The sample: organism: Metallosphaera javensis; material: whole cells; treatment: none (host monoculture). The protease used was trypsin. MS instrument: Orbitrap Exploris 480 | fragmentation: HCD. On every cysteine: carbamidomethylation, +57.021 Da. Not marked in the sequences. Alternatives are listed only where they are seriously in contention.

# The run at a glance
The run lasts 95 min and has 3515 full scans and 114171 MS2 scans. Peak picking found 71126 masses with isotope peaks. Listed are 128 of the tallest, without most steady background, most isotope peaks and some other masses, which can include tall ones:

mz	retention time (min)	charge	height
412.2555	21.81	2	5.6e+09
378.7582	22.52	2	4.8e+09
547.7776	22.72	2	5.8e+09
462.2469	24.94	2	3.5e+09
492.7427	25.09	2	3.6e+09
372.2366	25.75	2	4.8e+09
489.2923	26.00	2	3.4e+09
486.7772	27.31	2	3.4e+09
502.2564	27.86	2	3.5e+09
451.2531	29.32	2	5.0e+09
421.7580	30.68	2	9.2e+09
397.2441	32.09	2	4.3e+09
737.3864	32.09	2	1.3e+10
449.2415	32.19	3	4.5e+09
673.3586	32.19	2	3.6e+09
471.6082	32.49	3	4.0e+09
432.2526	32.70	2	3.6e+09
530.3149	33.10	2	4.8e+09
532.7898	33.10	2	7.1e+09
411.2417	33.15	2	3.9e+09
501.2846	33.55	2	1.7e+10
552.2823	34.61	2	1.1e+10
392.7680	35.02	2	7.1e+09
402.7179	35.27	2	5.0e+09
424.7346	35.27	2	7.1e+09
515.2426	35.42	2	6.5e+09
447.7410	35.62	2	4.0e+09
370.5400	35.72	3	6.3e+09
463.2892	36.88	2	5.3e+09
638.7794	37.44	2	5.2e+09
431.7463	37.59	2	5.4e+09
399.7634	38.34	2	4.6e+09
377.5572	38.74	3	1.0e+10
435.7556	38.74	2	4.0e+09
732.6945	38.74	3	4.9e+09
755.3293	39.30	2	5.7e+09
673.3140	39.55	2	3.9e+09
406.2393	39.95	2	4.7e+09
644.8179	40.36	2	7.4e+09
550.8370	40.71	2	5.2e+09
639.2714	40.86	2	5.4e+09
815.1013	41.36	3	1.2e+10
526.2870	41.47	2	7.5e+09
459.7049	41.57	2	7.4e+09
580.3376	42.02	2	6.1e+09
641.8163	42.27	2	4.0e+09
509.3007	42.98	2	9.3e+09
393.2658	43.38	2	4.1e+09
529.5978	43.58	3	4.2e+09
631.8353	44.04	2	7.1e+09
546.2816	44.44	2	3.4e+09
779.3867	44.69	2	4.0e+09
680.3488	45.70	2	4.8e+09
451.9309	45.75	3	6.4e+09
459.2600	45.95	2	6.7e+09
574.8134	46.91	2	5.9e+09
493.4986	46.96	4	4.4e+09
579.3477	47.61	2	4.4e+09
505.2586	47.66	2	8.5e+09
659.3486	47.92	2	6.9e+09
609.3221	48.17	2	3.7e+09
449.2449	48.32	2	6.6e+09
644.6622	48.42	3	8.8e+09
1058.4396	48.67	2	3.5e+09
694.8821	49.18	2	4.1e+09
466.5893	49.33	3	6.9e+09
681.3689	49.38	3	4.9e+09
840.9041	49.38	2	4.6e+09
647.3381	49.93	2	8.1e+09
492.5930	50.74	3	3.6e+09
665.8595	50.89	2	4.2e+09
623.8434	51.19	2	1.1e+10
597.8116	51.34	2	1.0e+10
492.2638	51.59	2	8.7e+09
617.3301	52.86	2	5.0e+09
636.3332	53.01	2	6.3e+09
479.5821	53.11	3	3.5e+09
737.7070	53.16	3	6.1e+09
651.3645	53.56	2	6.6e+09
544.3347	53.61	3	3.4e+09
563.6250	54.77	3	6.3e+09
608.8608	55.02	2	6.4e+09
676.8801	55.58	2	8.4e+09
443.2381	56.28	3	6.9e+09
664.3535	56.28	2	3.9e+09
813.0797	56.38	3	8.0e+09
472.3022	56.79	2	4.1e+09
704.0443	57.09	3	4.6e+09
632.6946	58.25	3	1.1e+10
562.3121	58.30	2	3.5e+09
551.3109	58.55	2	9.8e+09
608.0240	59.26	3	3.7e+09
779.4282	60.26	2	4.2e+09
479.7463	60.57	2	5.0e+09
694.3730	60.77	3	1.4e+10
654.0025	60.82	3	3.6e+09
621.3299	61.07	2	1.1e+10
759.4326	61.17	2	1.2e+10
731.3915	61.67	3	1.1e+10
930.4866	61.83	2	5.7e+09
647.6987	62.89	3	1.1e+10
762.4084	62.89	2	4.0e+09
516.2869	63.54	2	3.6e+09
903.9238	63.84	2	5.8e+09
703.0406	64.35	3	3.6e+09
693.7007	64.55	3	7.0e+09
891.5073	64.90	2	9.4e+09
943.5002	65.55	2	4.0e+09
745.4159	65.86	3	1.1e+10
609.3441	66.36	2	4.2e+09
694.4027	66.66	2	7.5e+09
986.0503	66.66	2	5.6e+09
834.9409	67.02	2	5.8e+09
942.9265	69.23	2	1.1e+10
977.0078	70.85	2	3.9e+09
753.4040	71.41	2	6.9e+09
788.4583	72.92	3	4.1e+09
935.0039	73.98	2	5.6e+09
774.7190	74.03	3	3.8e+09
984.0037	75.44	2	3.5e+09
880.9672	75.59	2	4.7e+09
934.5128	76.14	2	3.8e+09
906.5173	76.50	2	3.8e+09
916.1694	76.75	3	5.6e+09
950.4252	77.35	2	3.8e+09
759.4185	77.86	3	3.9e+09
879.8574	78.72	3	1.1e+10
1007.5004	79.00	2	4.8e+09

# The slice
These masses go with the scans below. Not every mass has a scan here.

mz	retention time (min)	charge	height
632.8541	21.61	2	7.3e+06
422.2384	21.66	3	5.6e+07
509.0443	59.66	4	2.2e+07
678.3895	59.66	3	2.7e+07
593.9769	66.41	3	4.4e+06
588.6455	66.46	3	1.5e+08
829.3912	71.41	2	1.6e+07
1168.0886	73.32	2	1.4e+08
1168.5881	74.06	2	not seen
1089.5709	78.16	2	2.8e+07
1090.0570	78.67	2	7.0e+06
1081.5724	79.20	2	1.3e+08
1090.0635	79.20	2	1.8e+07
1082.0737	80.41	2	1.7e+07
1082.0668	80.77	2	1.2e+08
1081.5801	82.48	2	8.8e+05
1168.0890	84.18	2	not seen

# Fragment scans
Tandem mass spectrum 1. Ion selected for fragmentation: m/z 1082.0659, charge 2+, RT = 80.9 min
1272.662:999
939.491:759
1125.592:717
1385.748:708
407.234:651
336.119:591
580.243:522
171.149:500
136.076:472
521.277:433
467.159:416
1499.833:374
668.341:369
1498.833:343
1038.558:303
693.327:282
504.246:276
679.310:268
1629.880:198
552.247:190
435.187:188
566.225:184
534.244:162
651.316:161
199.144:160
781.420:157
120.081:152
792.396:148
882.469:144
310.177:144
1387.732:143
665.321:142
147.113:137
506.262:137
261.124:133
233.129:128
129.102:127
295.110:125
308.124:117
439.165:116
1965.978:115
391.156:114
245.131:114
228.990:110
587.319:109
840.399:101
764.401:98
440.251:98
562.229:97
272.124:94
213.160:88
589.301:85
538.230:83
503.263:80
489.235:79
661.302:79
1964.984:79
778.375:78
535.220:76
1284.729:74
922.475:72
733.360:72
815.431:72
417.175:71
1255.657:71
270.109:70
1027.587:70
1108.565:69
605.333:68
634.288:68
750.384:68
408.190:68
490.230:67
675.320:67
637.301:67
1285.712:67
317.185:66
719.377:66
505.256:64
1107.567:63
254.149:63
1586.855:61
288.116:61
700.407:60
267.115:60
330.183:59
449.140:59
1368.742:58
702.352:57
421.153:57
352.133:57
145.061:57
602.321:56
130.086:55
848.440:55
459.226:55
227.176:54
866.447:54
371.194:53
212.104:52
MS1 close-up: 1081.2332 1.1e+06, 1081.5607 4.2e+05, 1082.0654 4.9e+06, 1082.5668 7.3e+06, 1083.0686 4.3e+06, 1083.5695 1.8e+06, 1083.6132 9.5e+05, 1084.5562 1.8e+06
Candidate: VVN[Deamidated]GYMLLFSVGTLFNPYK
Reliability: 98%
Matched peaks:
120.08: imm F
129.10: y1-H2O
130.09: y1-NH3
136.08: imm Y
147.11: y1
171.15: a2
199.14: b2
212.10: int NP
227.18: int LL
233.13: int PY-CO
245.13: int ML
261.12: int PY
267.12: int YM-CO
272.12: int VN[Deamidated]G
295.11: int YM
310.18: y2
336.12: int N[Deamidated]GY
352.13: int GYM
371.19: b4
407.23: y3
435.19: int VN[Deamidated]GY
467.16: int N[Deamidated]GYM
503.26: y4-H2O
504.25: y4-NH3
521.28: y4
651.32: y5-NH3
668.34: y5
750.38: a7
764.40: y6-NH3
778.38: b7
781.42: y6
815.43: y14^2
882.47: y7
922.48: y8-NH3
939.49: y8
1038.56: y9
1107.57: b10-H2O
1108.57: y10-NH3
1125.59: y10
1255.66: y11-NH3
1272.66: y11
1368.74: y12-NH3
1385.75: y12
1498.83: y13
1499.83: y13 13C
1629.88: y14
1964.98: y17
1965.98: y17 13C

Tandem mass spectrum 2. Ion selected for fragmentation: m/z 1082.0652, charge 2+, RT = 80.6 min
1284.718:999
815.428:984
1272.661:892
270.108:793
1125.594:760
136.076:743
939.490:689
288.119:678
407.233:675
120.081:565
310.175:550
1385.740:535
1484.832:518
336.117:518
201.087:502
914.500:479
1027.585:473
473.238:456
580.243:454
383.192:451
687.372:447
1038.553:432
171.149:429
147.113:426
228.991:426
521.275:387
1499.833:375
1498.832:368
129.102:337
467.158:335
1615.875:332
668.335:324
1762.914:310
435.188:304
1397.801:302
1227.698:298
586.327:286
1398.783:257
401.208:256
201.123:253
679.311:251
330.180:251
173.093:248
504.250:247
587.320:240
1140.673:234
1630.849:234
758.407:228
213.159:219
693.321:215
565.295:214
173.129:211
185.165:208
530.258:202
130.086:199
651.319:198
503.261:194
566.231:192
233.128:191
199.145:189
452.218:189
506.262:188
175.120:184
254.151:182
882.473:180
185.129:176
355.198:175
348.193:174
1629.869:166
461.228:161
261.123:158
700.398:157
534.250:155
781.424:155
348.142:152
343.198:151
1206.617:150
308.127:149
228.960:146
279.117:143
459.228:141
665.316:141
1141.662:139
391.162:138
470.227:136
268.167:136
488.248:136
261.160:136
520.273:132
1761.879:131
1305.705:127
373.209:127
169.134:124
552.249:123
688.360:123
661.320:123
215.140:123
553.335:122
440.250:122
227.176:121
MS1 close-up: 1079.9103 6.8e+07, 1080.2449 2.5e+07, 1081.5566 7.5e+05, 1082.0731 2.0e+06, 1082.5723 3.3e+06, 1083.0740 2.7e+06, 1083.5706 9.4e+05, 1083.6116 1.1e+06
Same precursor as scan 1 and at about the same time. Shared peaks include that scan's y7, y8, y10, y11, y12, y13, y14 and y14^2.
Candidate: VVN[Deamidated]GYMLLFSVGTLFNPYK
Reliability: 95%
Matched peaks:
120.08: imm F
129.10: y1-H2O
130.09: y1-NH3
136.08: imm Y
147.11: y1
171.15: a2
199.15: b2
310.18: y2
330.18: int LFS-H2O
336.12: int N[Deamidated]GY
348.19: int LFS
407.23: y3
435.19: int VN[Deamidated]GY
467.16: int N[Deamidated]GYM
503.26: y4-H2O
504.25: y4-NH3
506.26: a5
521.28: y4
534.25: b5
651.32: y5-NH3
668.34: y5
781.42: y6
815.43: y14^2
882.47: y7
939.49: y8
1038.55: b9
1125.59: y10
1206.62: b11-H2O
1272.66: y11
1385.74: y12
1498.83: y13
1499.83: y13 13C
1629.87: y14

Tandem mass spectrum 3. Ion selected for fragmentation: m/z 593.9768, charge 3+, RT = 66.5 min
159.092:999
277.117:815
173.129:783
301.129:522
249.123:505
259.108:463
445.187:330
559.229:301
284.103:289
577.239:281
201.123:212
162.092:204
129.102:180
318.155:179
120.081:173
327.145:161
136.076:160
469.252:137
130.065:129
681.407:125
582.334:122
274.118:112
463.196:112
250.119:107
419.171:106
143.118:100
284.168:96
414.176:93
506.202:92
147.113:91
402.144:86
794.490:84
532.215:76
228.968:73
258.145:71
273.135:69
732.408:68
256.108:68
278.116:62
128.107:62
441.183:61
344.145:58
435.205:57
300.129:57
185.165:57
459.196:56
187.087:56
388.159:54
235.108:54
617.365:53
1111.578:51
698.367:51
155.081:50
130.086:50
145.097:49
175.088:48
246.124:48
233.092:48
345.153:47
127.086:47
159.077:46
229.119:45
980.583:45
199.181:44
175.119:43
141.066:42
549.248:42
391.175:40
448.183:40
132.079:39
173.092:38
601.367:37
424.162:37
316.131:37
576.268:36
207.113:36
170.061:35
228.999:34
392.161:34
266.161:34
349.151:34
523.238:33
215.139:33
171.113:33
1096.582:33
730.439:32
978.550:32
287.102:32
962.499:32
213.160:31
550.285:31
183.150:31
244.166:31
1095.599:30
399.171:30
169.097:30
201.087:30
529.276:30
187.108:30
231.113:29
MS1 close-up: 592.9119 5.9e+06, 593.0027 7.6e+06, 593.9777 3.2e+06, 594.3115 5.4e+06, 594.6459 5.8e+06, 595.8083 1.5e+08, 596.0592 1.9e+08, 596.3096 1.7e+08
Candidate: TVGAGPW[Oxidation]DWLVIGQHK
Reliability: 45%
Alternative assignments: TVGAGPWDW[Oxidation]LVIGQHK (25%); TVGAGP[Oxidation]WDWLVIGQHK (5%); other (25%)
Localization is not certain.
Matched peaks for the leading candidate:
129.10: y1-H2O
130.09: y1-NH3
147.11: y1
159.09: imm W
173.13: a2
201.12: b2
258.15: b3
266.16: y2-H2O
284.17: y2
469.25: y4
582.33: y5
681.41: y6
794.49: y7
980.58: y8
1095.60: y9

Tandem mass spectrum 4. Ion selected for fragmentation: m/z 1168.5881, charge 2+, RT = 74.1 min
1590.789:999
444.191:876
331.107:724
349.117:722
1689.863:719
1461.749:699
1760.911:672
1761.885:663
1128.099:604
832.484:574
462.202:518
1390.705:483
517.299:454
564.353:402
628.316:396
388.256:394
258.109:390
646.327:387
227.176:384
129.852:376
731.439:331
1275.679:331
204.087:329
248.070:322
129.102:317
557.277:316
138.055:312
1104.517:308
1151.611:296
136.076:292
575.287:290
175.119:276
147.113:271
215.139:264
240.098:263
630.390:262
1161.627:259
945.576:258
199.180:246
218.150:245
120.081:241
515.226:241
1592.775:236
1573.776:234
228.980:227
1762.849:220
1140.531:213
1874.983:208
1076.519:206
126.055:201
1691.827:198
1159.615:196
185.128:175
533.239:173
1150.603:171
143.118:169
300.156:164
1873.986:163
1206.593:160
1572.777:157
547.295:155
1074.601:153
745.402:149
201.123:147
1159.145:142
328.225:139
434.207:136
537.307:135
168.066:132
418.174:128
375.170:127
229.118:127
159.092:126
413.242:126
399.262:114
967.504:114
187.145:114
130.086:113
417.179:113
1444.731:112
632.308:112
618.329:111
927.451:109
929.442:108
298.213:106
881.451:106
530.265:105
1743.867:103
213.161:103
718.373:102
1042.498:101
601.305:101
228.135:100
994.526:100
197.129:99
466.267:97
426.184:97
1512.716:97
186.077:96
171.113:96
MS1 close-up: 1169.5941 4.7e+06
Candidate: SCTLLAVEAN[Deamidated]NSEITTIEGLAK selected as M+1
Reliability: 85%
Alternative assignments: other (15%)
Matched peaks:
129.10: y1-H2O
130.09: y1-NH3
143.12: int AV-CO
147.11: y1
171.11: int AV
185.13: int LA
187.15: int TL-CO
197.13: int TL-H2O
199.18: int LL-CO
201.12: y2-NH3
215.14: int TL
218.15: y2
227.18: int LL
229.12: int VE
248.07: b2
298.21: int LLA
300.16: int AVE
328.23: int TLL
331.11: b3-H2O
349.12: b3
375.17: int CTL
388.26: y4
399.26: int TLLA
413.24: int LAVE
434.21: a4
444.19: b4-H2O
462.20: b4
517.30: y5
547.30: a5
557.28: b5-H2O
575.29: b5
618.33: a6
628.32: b6-H2O
630.39: y6
646.33: b6
731.44: y7
745.40: b7
832.48: y8
927.45: b9-H2O
945.58: y9
1042.50: b10-H2O
1074.60: y10
1161.63: y11
1275.68: y12
1390.71: y13
1444.73: y14-NH3
1461.75: y14
1572.78: y15-H2O
1573.78: y15-NH3
1590.79: y15
1689.86: y16
1743.87: y17-NH3
1760.91: y17
1873.99: y18
1874.98: y18 13C

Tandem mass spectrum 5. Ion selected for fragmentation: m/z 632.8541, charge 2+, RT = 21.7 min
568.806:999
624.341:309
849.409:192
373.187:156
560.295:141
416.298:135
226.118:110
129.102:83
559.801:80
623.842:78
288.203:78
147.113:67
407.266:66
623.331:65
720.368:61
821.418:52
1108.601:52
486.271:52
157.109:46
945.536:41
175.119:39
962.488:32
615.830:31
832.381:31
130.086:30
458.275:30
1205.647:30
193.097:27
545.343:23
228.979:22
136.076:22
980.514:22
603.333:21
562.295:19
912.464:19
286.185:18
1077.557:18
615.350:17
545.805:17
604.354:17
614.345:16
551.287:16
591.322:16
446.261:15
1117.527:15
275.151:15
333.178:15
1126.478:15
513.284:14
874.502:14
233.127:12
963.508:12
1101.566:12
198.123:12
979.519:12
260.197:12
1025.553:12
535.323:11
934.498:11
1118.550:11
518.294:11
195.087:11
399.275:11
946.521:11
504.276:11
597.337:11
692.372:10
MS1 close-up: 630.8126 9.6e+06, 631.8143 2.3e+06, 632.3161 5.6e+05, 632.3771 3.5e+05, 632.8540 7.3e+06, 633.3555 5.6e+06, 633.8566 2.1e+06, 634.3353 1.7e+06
Candidate: RYASIEEIRK
Reliability: 99%
Matched peaks:
129.10: y1-H2O
130.09: y1-NH3
136.08: imm Y
147.11: y1
286.19: y2-NH3
399.28: y3-NH3
416.30: y3
545.34: y4
551.29: b9-NH3^2
559.80: b9^2
591.32: b5
624.34: parent-NH3^2
692.37: a6
720.37: b6
821.42: a7
832.38: b7-NH3
849.41: b7
874.50: y7
934.50: a8
945.54: y8
962.49: b8
1101.57: b9-NH3
1108.60: y9

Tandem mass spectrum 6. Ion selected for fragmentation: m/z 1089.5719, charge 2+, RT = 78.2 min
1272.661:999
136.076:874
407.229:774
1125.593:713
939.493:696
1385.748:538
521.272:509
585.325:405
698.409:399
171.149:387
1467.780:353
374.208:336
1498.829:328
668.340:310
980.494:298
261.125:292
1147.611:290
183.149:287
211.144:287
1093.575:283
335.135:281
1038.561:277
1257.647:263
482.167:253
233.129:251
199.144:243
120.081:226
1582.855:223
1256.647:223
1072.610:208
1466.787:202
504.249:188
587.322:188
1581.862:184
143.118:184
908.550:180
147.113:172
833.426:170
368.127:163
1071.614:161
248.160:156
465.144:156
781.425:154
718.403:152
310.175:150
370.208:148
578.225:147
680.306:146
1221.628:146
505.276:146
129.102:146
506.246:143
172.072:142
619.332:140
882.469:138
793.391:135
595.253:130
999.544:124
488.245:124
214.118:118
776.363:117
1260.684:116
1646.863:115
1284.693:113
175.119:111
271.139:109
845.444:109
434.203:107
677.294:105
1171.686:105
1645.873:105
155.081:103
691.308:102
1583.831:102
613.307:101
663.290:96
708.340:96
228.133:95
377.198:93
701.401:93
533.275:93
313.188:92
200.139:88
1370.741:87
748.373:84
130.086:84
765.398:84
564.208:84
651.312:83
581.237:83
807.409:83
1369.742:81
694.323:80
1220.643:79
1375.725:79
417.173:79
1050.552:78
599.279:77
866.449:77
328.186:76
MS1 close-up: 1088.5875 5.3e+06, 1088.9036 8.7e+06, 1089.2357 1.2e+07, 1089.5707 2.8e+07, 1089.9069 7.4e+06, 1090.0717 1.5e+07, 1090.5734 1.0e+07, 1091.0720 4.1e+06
Relative to scan 1, this peptide measures about 15.01 Da heavier. Recurring here: that scan's y6, y7, y8, y9, y10, y11, y12 and y13. Shifted by that mass: scan 1's b7 to 793.39.
Candidate: VVNGYM[Oxidation]LLFSVGTLFNPYK
Reliability: 99%
Matched peaks:
120.08: imm F
129.10: y1-H2O
130.09: y1-NH3
136.08: imm Y
147.11: y1
171.15: a2
172.07: int NG
199.14: b2
214.12: int VN
261.13: int M[Oxidation]L
271.14: int VNG
310.18: y2
313.19: b3
335.14: int NGY
368.13: int GYM[Oxidation]
370.21: b4
374.21: int M[Oxidation]LL
407.23: y3
434.20: int VNGY
482.17: int NGYM[Oxidation]
504.25: y4-NH3
505.28: a5
521.27: y4
533.28: b5
651.31: y5-NH3
668.34: y5
680.31: b6
765.40: a7
776.36: b7-NH3
781.43: y6
793.39: b7
882.47: y7
939.49: y8
1038.56: y9
1125.59: y10
1221.63: b11-H2O
1272.66: y11
1385.75: y12
1498.83: y13
1581.86: y14-CH4SO
1582.86: y14-CH4SO 13C
1645.87: y14
1646.86: y14 13C

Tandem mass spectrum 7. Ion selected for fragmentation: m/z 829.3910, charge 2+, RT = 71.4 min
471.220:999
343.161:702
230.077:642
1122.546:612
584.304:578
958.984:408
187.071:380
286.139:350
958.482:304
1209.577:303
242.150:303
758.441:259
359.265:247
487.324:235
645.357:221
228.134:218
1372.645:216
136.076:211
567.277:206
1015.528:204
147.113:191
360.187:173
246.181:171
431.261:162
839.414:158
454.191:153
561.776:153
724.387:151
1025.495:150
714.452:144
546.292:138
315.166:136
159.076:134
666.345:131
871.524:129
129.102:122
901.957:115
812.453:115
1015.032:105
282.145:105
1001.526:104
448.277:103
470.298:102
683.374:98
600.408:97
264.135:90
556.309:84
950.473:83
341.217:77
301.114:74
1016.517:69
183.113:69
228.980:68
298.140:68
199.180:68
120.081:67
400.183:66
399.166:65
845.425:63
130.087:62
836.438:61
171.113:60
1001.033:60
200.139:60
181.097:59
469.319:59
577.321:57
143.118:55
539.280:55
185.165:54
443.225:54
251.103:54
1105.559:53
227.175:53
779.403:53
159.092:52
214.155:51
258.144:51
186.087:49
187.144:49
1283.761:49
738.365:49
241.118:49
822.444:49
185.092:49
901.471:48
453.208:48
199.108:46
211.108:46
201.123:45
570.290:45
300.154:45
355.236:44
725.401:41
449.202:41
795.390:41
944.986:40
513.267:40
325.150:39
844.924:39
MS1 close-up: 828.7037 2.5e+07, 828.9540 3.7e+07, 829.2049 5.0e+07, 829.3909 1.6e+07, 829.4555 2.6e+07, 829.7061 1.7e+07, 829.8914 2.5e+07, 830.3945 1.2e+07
Candidate: DAVYSPWEYESALK
Reliability: 99%
Matched peaks:
129.10: y1-H2O
130.09: y1-NH3
136.08: imm Y
147.11: y1
159.08: a2
159.09: imm W
187.07: b2
258.14: a3
286.14: b3
449.20: b4
561.78: y9^2
839.41: y7
1025.50: y8
1122.55: y9
1209.58: y10
1372.65: y11

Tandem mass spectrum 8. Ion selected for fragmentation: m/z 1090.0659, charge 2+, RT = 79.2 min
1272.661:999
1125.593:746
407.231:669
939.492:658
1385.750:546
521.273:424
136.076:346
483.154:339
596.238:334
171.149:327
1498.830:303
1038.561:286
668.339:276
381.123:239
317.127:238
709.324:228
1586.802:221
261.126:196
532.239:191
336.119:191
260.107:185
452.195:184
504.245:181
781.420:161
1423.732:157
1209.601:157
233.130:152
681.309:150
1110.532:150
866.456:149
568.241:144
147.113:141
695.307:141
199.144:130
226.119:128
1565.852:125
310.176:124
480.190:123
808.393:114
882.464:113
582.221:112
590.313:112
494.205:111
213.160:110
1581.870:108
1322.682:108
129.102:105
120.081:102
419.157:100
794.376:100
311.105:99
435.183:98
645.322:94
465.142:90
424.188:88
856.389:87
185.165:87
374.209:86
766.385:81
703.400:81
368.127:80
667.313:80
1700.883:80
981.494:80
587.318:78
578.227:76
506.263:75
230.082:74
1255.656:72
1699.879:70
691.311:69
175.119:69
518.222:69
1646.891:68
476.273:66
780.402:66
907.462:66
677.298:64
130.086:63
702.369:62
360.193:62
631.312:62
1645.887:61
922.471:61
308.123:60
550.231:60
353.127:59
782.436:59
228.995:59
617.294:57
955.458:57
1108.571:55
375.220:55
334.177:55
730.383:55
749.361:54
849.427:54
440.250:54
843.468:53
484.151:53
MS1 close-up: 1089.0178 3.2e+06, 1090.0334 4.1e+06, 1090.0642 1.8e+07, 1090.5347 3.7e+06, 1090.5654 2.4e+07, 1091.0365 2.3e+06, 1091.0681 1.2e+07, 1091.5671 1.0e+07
Against scan 6, the neutral mass is about 0.99 Da heavier. Recurring here: scan 6's y7, y8, y9, y10, y11, y12, y13 and y14. Shifted by that mass: that scan's b7 to 794.38.
Candidate: VVN[Deamidated]GYM[Oxidation]LLFSVGTLFNPYK
Reliability: 95%
Matched peaks:
120.08: imm F
129.10: y1-H2O
130.09: y1-NH3
136.08: imm Y
147.11: y1
171.15: a2
199.14: b2
233.13: int M[Oxidation]L-CO
261.13: int M[Oxidation]L
310.18: y2
311.11: int YM[Oxidation]
334.18: int FSV
336.12: int N[Deamidated]GY
368.13: int GYM[Oxidation]
374.21: int M[Oxidation]LL
407.23: y3
424.19: int YM[Oxidation]L
483.15: int N[Deamidated]GYM[Oxidation]
504.25: y4-NH3
521.27: y4
617.29: b6-CH4SO
668.34: y5
766.39: a7
781.42: y6
794.38: b7
882.46: y7
907.46: b8
922.47: y8-NH3
939.49: y8
1038.56: y9
1108.57: y10-NH3
1125.59: y10
1272.66: y11
1385.75: y12
1498.83: y13
1581.87: y14-CH4SO
1645.89: y14
1646.89: y14 13C

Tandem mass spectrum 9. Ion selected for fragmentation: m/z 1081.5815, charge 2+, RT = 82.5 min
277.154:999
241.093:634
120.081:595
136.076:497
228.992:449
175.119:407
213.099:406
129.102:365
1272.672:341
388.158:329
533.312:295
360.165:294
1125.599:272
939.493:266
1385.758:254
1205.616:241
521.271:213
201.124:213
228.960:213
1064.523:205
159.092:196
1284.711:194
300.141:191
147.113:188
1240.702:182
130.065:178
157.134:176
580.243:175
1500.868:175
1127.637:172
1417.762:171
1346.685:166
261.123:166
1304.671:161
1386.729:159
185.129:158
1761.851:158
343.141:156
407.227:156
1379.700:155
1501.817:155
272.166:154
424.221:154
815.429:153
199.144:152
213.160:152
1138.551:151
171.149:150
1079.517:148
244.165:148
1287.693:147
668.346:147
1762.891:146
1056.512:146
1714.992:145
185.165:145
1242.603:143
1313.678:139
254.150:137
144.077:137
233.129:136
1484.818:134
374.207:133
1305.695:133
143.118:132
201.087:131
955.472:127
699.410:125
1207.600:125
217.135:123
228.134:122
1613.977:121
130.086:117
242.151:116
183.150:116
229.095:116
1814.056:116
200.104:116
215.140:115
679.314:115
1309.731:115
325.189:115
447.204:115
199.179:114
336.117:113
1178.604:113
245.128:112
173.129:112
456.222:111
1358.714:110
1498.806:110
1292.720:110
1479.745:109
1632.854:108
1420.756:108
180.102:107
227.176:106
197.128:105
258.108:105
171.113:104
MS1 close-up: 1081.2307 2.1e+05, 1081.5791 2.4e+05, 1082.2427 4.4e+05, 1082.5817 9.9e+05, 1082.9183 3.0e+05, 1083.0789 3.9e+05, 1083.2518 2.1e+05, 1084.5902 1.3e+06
Relative to scan 2, this peptide measures about 0.97 Da lighter. Recurring here: scan 2's y4, y5, y8, y10, y11, y12, y13 and y14^2.
Candidate: VVNGYMLLFSVGTLFNPYK
Reliability: 90%
Matched peaks:
120.08: imm F
129.10: y1-H2O
130.09: y1-NH3
136.08: imm Y
147.11: y1
171.15: a2
199.14: b2
407.23: y3
521.27: y4
668.35: y5
815.43: y14^2
939.49: y8
1125.60: y10
1205.62: b11-H2O
1272.67: y11
1385.76: y12
1498.81: y13

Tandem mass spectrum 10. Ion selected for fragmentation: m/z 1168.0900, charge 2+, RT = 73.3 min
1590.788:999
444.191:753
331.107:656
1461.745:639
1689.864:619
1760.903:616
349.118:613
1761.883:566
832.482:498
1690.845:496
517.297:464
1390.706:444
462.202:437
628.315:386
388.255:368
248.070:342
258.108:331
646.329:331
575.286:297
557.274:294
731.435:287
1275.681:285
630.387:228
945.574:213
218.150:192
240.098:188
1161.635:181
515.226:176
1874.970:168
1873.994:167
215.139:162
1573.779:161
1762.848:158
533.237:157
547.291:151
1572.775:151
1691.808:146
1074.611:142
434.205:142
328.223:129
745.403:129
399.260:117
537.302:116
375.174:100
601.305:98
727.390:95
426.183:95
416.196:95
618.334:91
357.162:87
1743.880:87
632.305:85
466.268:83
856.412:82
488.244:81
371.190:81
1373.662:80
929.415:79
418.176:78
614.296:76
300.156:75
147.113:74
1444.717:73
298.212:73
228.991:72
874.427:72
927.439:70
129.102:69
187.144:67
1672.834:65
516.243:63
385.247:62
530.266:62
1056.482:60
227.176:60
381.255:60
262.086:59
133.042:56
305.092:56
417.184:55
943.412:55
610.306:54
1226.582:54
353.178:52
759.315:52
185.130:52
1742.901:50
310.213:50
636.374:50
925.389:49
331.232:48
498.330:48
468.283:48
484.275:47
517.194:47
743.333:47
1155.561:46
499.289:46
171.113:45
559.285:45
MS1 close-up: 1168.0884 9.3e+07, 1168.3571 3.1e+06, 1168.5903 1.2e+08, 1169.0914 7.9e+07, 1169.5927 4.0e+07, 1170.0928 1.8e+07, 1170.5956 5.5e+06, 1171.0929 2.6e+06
Candidate: SCTLLAVEAN[Deamidated]NSEITTIEGLAK
Reliability: 95%
Matched peaks:
129.10: y1-H2O
133.04: imm C(cam)
147.11: y1
171.11: int AV
185.13: int LA
187.14: int TL-CO
215.14: int TL
218.15: y2
227.18: int LL
248.07: b2
262.09: int CT
298.21: int LLA
300.16: int AVE
310.21: int TLL-H2O
328.22: int TLL
331.11: b3-H2O
331.23: y3
349.12: b3
388.26: y4
399.26: int TLLA
434.21: a4
444.19: b4-H2O
462.20: b4
499.29: y5-H2O
517.30: y5
547.29: a5
557.27: b5-H2O
575.29: b5
628.32: b6-H2O
630.39: y6
646.33: b6
727.39: b7-H2O
731.44: y7
745.40: b7
832.48: y8
856.41: b8-H2O
874.43: b8
945.57: y9
1074.61: y10
1161.64: y11
1275.68: y12
1373.66: y13-NH3
1390.71: y13
1444.72: y14-NH3
1461.75: y14
1572.78: y15-H2O
1573.78: y15-NH3
1590.79: y15
1672.83: y16-NH3
1689.86: y16
1742.90: y17-H2O
1743.88: y17-NH3
1760.90: y17
1873.99: y18

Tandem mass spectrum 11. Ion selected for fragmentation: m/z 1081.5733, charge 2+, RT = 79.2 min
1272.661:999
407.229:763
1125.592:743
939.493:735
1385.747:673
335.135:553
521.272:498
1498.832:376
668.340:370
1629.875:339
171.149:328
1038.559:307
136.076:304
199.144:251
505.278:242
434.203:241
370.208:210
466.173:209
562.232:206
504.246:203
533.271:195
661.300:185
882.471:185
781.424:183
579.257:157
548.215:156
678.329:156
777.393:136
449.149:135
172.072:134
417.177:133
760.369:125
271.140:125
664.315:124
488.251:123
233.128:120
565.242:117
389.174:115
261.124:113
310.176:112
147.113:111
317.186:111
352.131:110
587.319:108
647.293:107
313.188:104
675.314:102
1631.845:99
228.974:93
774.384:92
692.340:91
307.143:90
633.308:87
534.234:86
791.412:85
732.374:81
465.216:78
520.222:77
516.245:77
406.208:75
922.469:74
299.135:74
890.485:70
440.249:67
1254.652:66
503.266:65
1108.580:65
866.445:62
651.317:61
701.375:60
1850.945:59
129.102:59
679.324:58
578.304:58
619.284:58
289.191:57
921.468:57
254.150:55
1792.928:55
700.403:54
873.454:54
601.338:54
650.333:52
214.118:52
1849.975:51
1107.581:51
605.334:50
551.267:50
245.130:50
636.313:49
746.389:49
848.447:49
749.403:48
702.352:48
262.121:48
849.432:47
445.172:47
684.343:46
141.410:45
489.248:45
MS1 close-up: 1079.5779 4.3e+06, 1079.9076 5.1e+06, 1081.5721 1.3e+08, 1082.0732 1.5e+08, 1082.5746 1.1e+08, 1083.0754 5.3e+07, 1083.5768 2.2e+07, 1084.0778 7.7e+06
Same precursor as scan 9, but 3 min earlier. The peaks in common include that scan's y3, y4, y5, y8, y10, y11, y12 and y13.
Candidate: VVNGYMLLFSVGTLFNPYK
Reliability: 99%
Matched peaks:
129.10: y1-H2O
136.08: imm Y
147.11: y1
171.15: a2
172.07: int NG
199.14: b2
214.12: int VN
233.13: int PY-CO
245.13: int ML
261.12: int PY
262.12: int FN
271.14: int VNG
310.18: y2
313.19: b3
335.14: int NGY
352.13: int GYM
370.21: b4
407.23: y3
434.20: int VNGY
465.22: int GYML
466.17: int NGYM
504.25: y4-NH3
505.28: a5
516.25: b5-NH3
521.27: y4
533.27: b5
636.31: a6
651.32: y5-NH3
664.32: b6
668.34: y5
749.40: a7
760.37: b7-NH3
777.39: b7
781.42: y6
873.45: b8-NH3
882.47: y7
890.49: b8
922.47: y8-NH3
939.49: y8
1038.56: y9
1107.58: y10-H2O
1108.58: y10-H2O 13C
1125.59: y10
1254.65: y11-H2O
1272.66: y11
1385.75: y12
1498.83: y13
1629.88: y14
1792.93: y15

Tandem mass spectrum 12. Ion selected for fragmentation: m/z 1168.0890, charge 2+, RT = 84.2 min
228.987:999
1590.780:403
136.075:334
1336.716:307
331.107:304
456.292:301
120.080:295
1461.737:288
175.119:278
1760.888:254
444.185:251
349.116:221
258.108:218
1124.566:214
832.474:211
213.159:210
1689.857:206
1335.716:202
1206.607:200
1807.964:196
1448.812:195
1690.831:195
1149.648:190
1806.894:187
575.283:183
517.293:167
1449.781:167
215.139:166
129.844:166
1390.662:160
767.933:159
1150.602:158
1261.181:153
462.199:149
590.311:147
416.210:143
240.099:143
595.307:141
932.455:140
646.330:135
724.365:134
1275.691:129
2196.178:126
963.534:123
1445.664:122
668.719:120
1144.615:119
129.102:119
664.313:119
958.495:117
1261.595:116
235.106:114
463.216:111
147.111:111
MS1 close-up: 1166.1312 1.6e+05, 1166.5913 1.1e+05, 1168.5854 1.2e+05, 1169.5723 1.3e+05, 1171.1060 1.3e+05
The same precursor as scan 10, but 11 min later. The peaks in common include that scan's b5, y1, y5, y8, y14, y15, y16 and y17.
Candidate: SCTLLAVEAN[Deamidated]NSEITTIEGLAK
Reliability: 85%
Alternative assignments: SCTLLAVEANN[Deamidated]SEITTIEGLAK (10%)
Localization is not certain.
Matched peaks for the leading candidate:
129.10: y1-H2O
147.11: y1
331.11: b3-H2O
349.12: b3
444.19: b4-H2O
462.20: b4
517.29: y5
575.28: b5
832.47: y8
1124.57: y21^2
1144.62: y11-NH3
1461.74: y14
1590.78: y15
1689.86: y16
1760.89: y17

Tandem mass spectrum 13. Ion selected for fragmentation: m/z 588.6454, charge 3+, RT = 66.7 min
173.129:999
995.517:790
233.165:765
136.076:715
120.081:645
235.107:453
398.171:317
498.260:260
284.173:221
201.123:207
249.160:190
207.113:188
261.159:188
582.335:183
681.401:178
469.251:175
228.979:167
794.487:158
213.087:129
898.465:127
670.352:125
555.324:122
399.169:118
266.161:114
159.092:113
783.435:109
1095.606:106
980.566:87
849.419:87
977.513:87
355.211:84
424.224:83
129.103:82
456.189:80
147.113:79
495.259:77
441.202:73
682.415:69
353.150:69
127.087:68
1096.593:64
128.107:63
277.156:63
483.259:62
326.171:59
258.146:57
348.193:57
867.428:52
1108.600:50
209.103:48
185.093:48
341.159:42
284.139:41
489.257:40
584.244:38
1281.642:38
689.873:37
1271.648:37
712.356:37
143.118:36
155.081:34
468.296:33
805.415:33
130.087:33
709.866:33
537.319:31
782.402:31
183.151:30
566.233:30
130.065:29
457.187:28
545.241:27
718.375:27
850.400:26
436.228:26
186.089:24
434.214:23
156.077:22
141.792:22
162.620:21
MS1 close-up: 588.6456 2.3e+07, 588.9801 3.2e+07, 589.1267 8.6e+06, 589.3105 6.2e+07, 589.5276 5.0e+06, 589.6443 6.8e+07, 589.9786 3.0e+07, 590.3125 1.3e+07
Candidate: TVGAGPWDWLVIGQHK
Reliability: 99%
Matched peaks:
129.10: y1-H2O
130.09: y1-NH3
147.11: y1
159.09: imm W
173.13: a2
186.09: int GAG
201.12: b2
258.15: b3
266.16: y2-H2O
284.17: y2
341.16: int GPW
399.17: int PWD
436.23: int IGQH
456.19: int GPWD
469.25: y4
483.26: b6
582.34: y5
681.40: y6
689.87: y11^2
709.87: y12-NH3^2
718.38: y12^2
782.40: y14^2
794.49: y7
980.57: y8
1095.61: y9
Further peaks fit a co-eluting peptide: FIYAYIPDIDSLAHK (3+), giving b2 261.16, y3 355.21, b3 424.22, y4 468.30, b4 495.26, y5 555.32, y6 670.35, y7 783.44, y8 898.47, y9 995.52, y10 1108.60

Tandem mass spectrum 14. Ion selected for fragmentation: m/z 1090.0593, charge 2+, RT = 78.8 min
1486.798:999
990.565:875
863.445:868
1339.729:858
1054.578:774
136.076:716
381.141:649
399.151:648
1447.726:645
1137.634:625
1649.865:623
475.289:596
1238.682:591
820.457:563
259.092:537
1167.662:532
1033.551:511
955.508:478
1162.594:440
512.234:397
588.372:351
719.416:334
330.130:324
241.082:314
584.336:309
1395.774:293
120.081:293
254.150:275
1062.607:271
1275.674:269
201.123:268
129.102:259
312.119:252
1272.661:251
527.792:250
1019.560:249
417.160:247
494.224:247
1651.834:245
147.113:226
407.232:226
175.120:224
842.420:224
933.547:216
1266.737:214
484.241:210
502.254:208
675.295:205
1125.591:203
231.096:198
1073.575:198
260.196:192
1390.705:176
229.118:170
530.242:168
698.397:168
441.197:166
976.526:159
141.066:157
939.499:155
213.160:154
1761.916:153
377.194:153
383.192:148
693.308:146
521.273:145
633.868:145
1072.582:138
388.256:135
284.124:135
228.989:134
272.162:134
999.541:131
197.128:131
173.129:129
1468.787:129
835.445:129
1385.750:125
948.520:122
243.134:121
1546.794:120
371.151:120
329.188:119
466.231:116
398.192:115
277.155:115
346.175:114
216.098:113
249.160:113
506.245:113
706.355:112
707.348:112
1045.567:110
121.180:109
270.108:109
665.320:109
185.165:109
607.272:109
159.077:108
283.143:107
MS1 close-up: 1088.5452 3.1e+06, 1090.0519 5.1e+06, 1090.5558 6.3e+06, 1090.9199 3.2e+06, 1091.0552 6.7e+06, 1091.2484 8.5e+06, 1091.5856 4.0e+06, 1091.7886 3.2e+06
The same precursor as scan 8 and at about the same time. The peaks in common include scan 8's y1, y3, y4, y8, y10, y11 and y12.
Candidate: VVN[Deamidated]GYM[Oxidation]LLFSVGTLFNPYK
Reliability: 65%
Alternative assignments: other (35%)
Matched peaks:
120.08: imm F
129.10: y1-H2O
136.08: imm Y
147.11: y1
407.23: y3
521.27: y4
939.50: y8
1125.59: y10
1272.66: y11
1385.75: y12

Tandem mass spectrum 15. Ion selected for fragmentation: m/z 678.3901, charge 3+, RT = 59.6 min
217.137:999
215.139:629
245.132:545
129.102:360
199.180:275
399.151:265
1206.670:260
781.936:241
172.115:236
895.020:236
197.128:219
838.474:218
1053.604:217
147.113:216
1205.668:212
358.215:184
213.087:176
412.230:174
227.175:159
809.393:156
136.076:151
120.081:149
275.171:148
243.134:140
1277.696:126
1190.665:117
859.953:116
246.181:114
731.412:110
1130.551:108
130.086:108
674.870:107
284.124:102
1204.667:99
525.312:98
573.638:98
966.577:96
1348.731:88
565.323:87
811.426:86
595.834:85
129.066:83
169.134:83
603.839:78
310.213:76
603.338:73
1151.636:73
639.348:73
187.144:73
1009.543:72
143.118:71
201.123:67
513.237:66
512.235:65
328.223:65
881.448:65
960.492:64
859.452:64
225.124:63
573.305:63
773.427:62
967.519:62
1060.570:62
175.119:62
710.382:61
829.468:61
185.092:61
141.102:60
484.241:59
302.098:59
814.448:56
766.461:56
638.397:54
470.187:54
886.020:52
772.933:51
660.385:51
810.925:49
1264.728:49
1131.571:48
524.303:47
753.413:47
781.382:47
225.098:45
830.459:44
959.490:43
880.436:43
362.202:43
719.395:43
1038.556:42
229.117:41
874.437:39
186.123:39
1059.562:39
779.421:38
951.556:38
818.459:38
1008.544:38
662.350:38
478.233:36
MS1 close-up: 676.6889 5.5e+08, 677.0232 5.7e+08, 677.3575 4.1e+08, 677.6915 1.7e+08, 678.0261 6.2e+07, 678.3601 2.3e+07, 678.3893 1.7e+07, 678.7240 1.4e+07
Candidate: MLLLTLASHSSLQILHGAK
Reliability: 99%
Matched peaks:
129.10: y1-H2O
130.09: y1-NH3
147.11: y1
201.12: y2-NH3
217.14: a2
245.13: b2
275.17: y3
310.21: int LLT-H2O
328.22: int LLT
358.22: b3
412.23: y4
525.31: y5
595.83: y11^2
638.40: y6
639.35: y12^2
674.87: y13^2
731.41: y14^2
766.46: y7
772.93: y15-H2O^2
773.43: y15-NH3^2
781.94: y15^2
829.47: y16-H2O^2
838.47: y16^2
886.02: y17-H2O^2
895.02: y17^2
951.56: y18^2
966.58: y9
1053.60: y10
1190.67: y11
1277.70: y12
1348.73: y13

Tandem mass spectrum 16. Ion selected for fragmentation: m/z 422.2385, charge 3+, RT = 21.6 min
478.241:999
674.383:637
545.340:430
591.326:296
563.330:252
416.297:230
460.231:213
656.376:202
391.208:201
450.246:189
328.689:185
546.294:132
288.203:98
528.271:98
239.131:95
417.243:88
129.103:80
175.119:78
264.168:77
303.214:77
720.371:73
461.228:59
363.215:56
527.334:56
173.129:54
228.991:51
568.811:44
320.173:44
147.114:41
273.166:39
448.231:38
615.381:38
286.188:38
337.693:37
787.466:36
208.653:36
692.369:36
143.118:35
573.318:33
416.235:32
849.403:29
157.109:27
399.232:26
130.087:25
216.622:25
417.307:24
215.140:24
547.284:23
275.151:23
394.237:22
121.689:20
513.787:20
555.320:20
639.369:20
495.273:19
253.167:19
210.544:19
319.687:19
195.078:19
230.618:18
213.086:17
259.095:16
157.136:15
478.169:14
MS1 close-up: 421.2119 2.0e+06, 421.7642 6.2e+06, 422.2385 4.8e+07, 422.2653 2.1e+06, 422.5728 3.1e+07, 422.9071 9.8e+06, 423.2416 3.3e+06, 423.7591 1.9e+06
Same neutral mass as scan 5, at another charge and at about the same time. Shared peaks include scan 5's b5, b6, b7, y1, y3 and y4.
Candidate: RYASIEEIRK
Reliability: 99%
Matched peaks:
129.10: y1-H2O
130.09: y1-NH3
147.11: y1
208.65: y3^2
230.62: b4-H2O^2
264.17: y4-H2O^2
286.19: y2-NH3
303.21: y2
320.17: b2
328.69: y5-H2O^2
337.69: y5^2
363.22: a3
391.21: b3
394.24: y6^2
399.23: int EIR
416.24: parent-H2O^3
416.30: y3
450.25: a4
460.23: b4-H2O
478.24: b4
527.33: y4-H2O
545.34: y4
546.29: y9-NH3^2
563.33: a5
573.32: b5-H2O
591.33: b5
656.38: y5-H2O
674.38: y5
692.37: a6
720.37: b6
787.47: y6
849.40: b7

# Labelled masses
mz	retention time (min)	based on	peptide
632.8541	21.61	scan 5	RYASIEEIRK
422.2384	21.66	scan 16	RYASIEEIRK
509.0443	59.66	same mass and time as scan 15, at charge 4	MLLLTLASHSSLQILHGAK
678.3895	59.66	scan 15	MLLLTLASHSSLQILHGAK
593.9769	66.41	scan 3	TVGAGPW[Oxidation]DWLVIGQHK (only a guess)
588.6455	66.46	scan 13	TVGAGPWDWLVIGQHK
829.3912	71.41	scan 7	DAVYSPWEYESALK
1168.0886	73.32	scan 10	SCTLLAVEAN[Deamidated]NSEITTIEGLAK
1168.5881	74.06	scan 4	SCTLLAVEAN[Deamidated]NSEITTIEGLAK selected as M+1
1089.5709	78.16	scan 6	VVNGYM[Oxidation]LLFSVGTLFNPYK
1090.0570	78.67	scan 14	VVN[Deamidated]GYM[Oxidation]LLFSVGTLFNPYK (uncertain)
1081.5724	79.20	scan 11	VVNGYMLLFSVGTLFNPYK
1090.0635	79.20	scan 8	VVN[Deamidated]GYM[Oxidation]LLFSVGTLFNPYK
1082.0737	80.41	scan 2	VVN[Deamidated]GYMLLFSVGTLFNPYK
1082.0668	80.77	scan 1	VVN[Deamidated]GYMLLFSVGTLFNPYK
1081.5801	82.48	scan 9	VVNGYMLLFSVGTLFNPYK
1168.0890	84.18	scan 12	SCTLLAVEAN[Deamidated]NSEITTIEGLAK (site uncertain)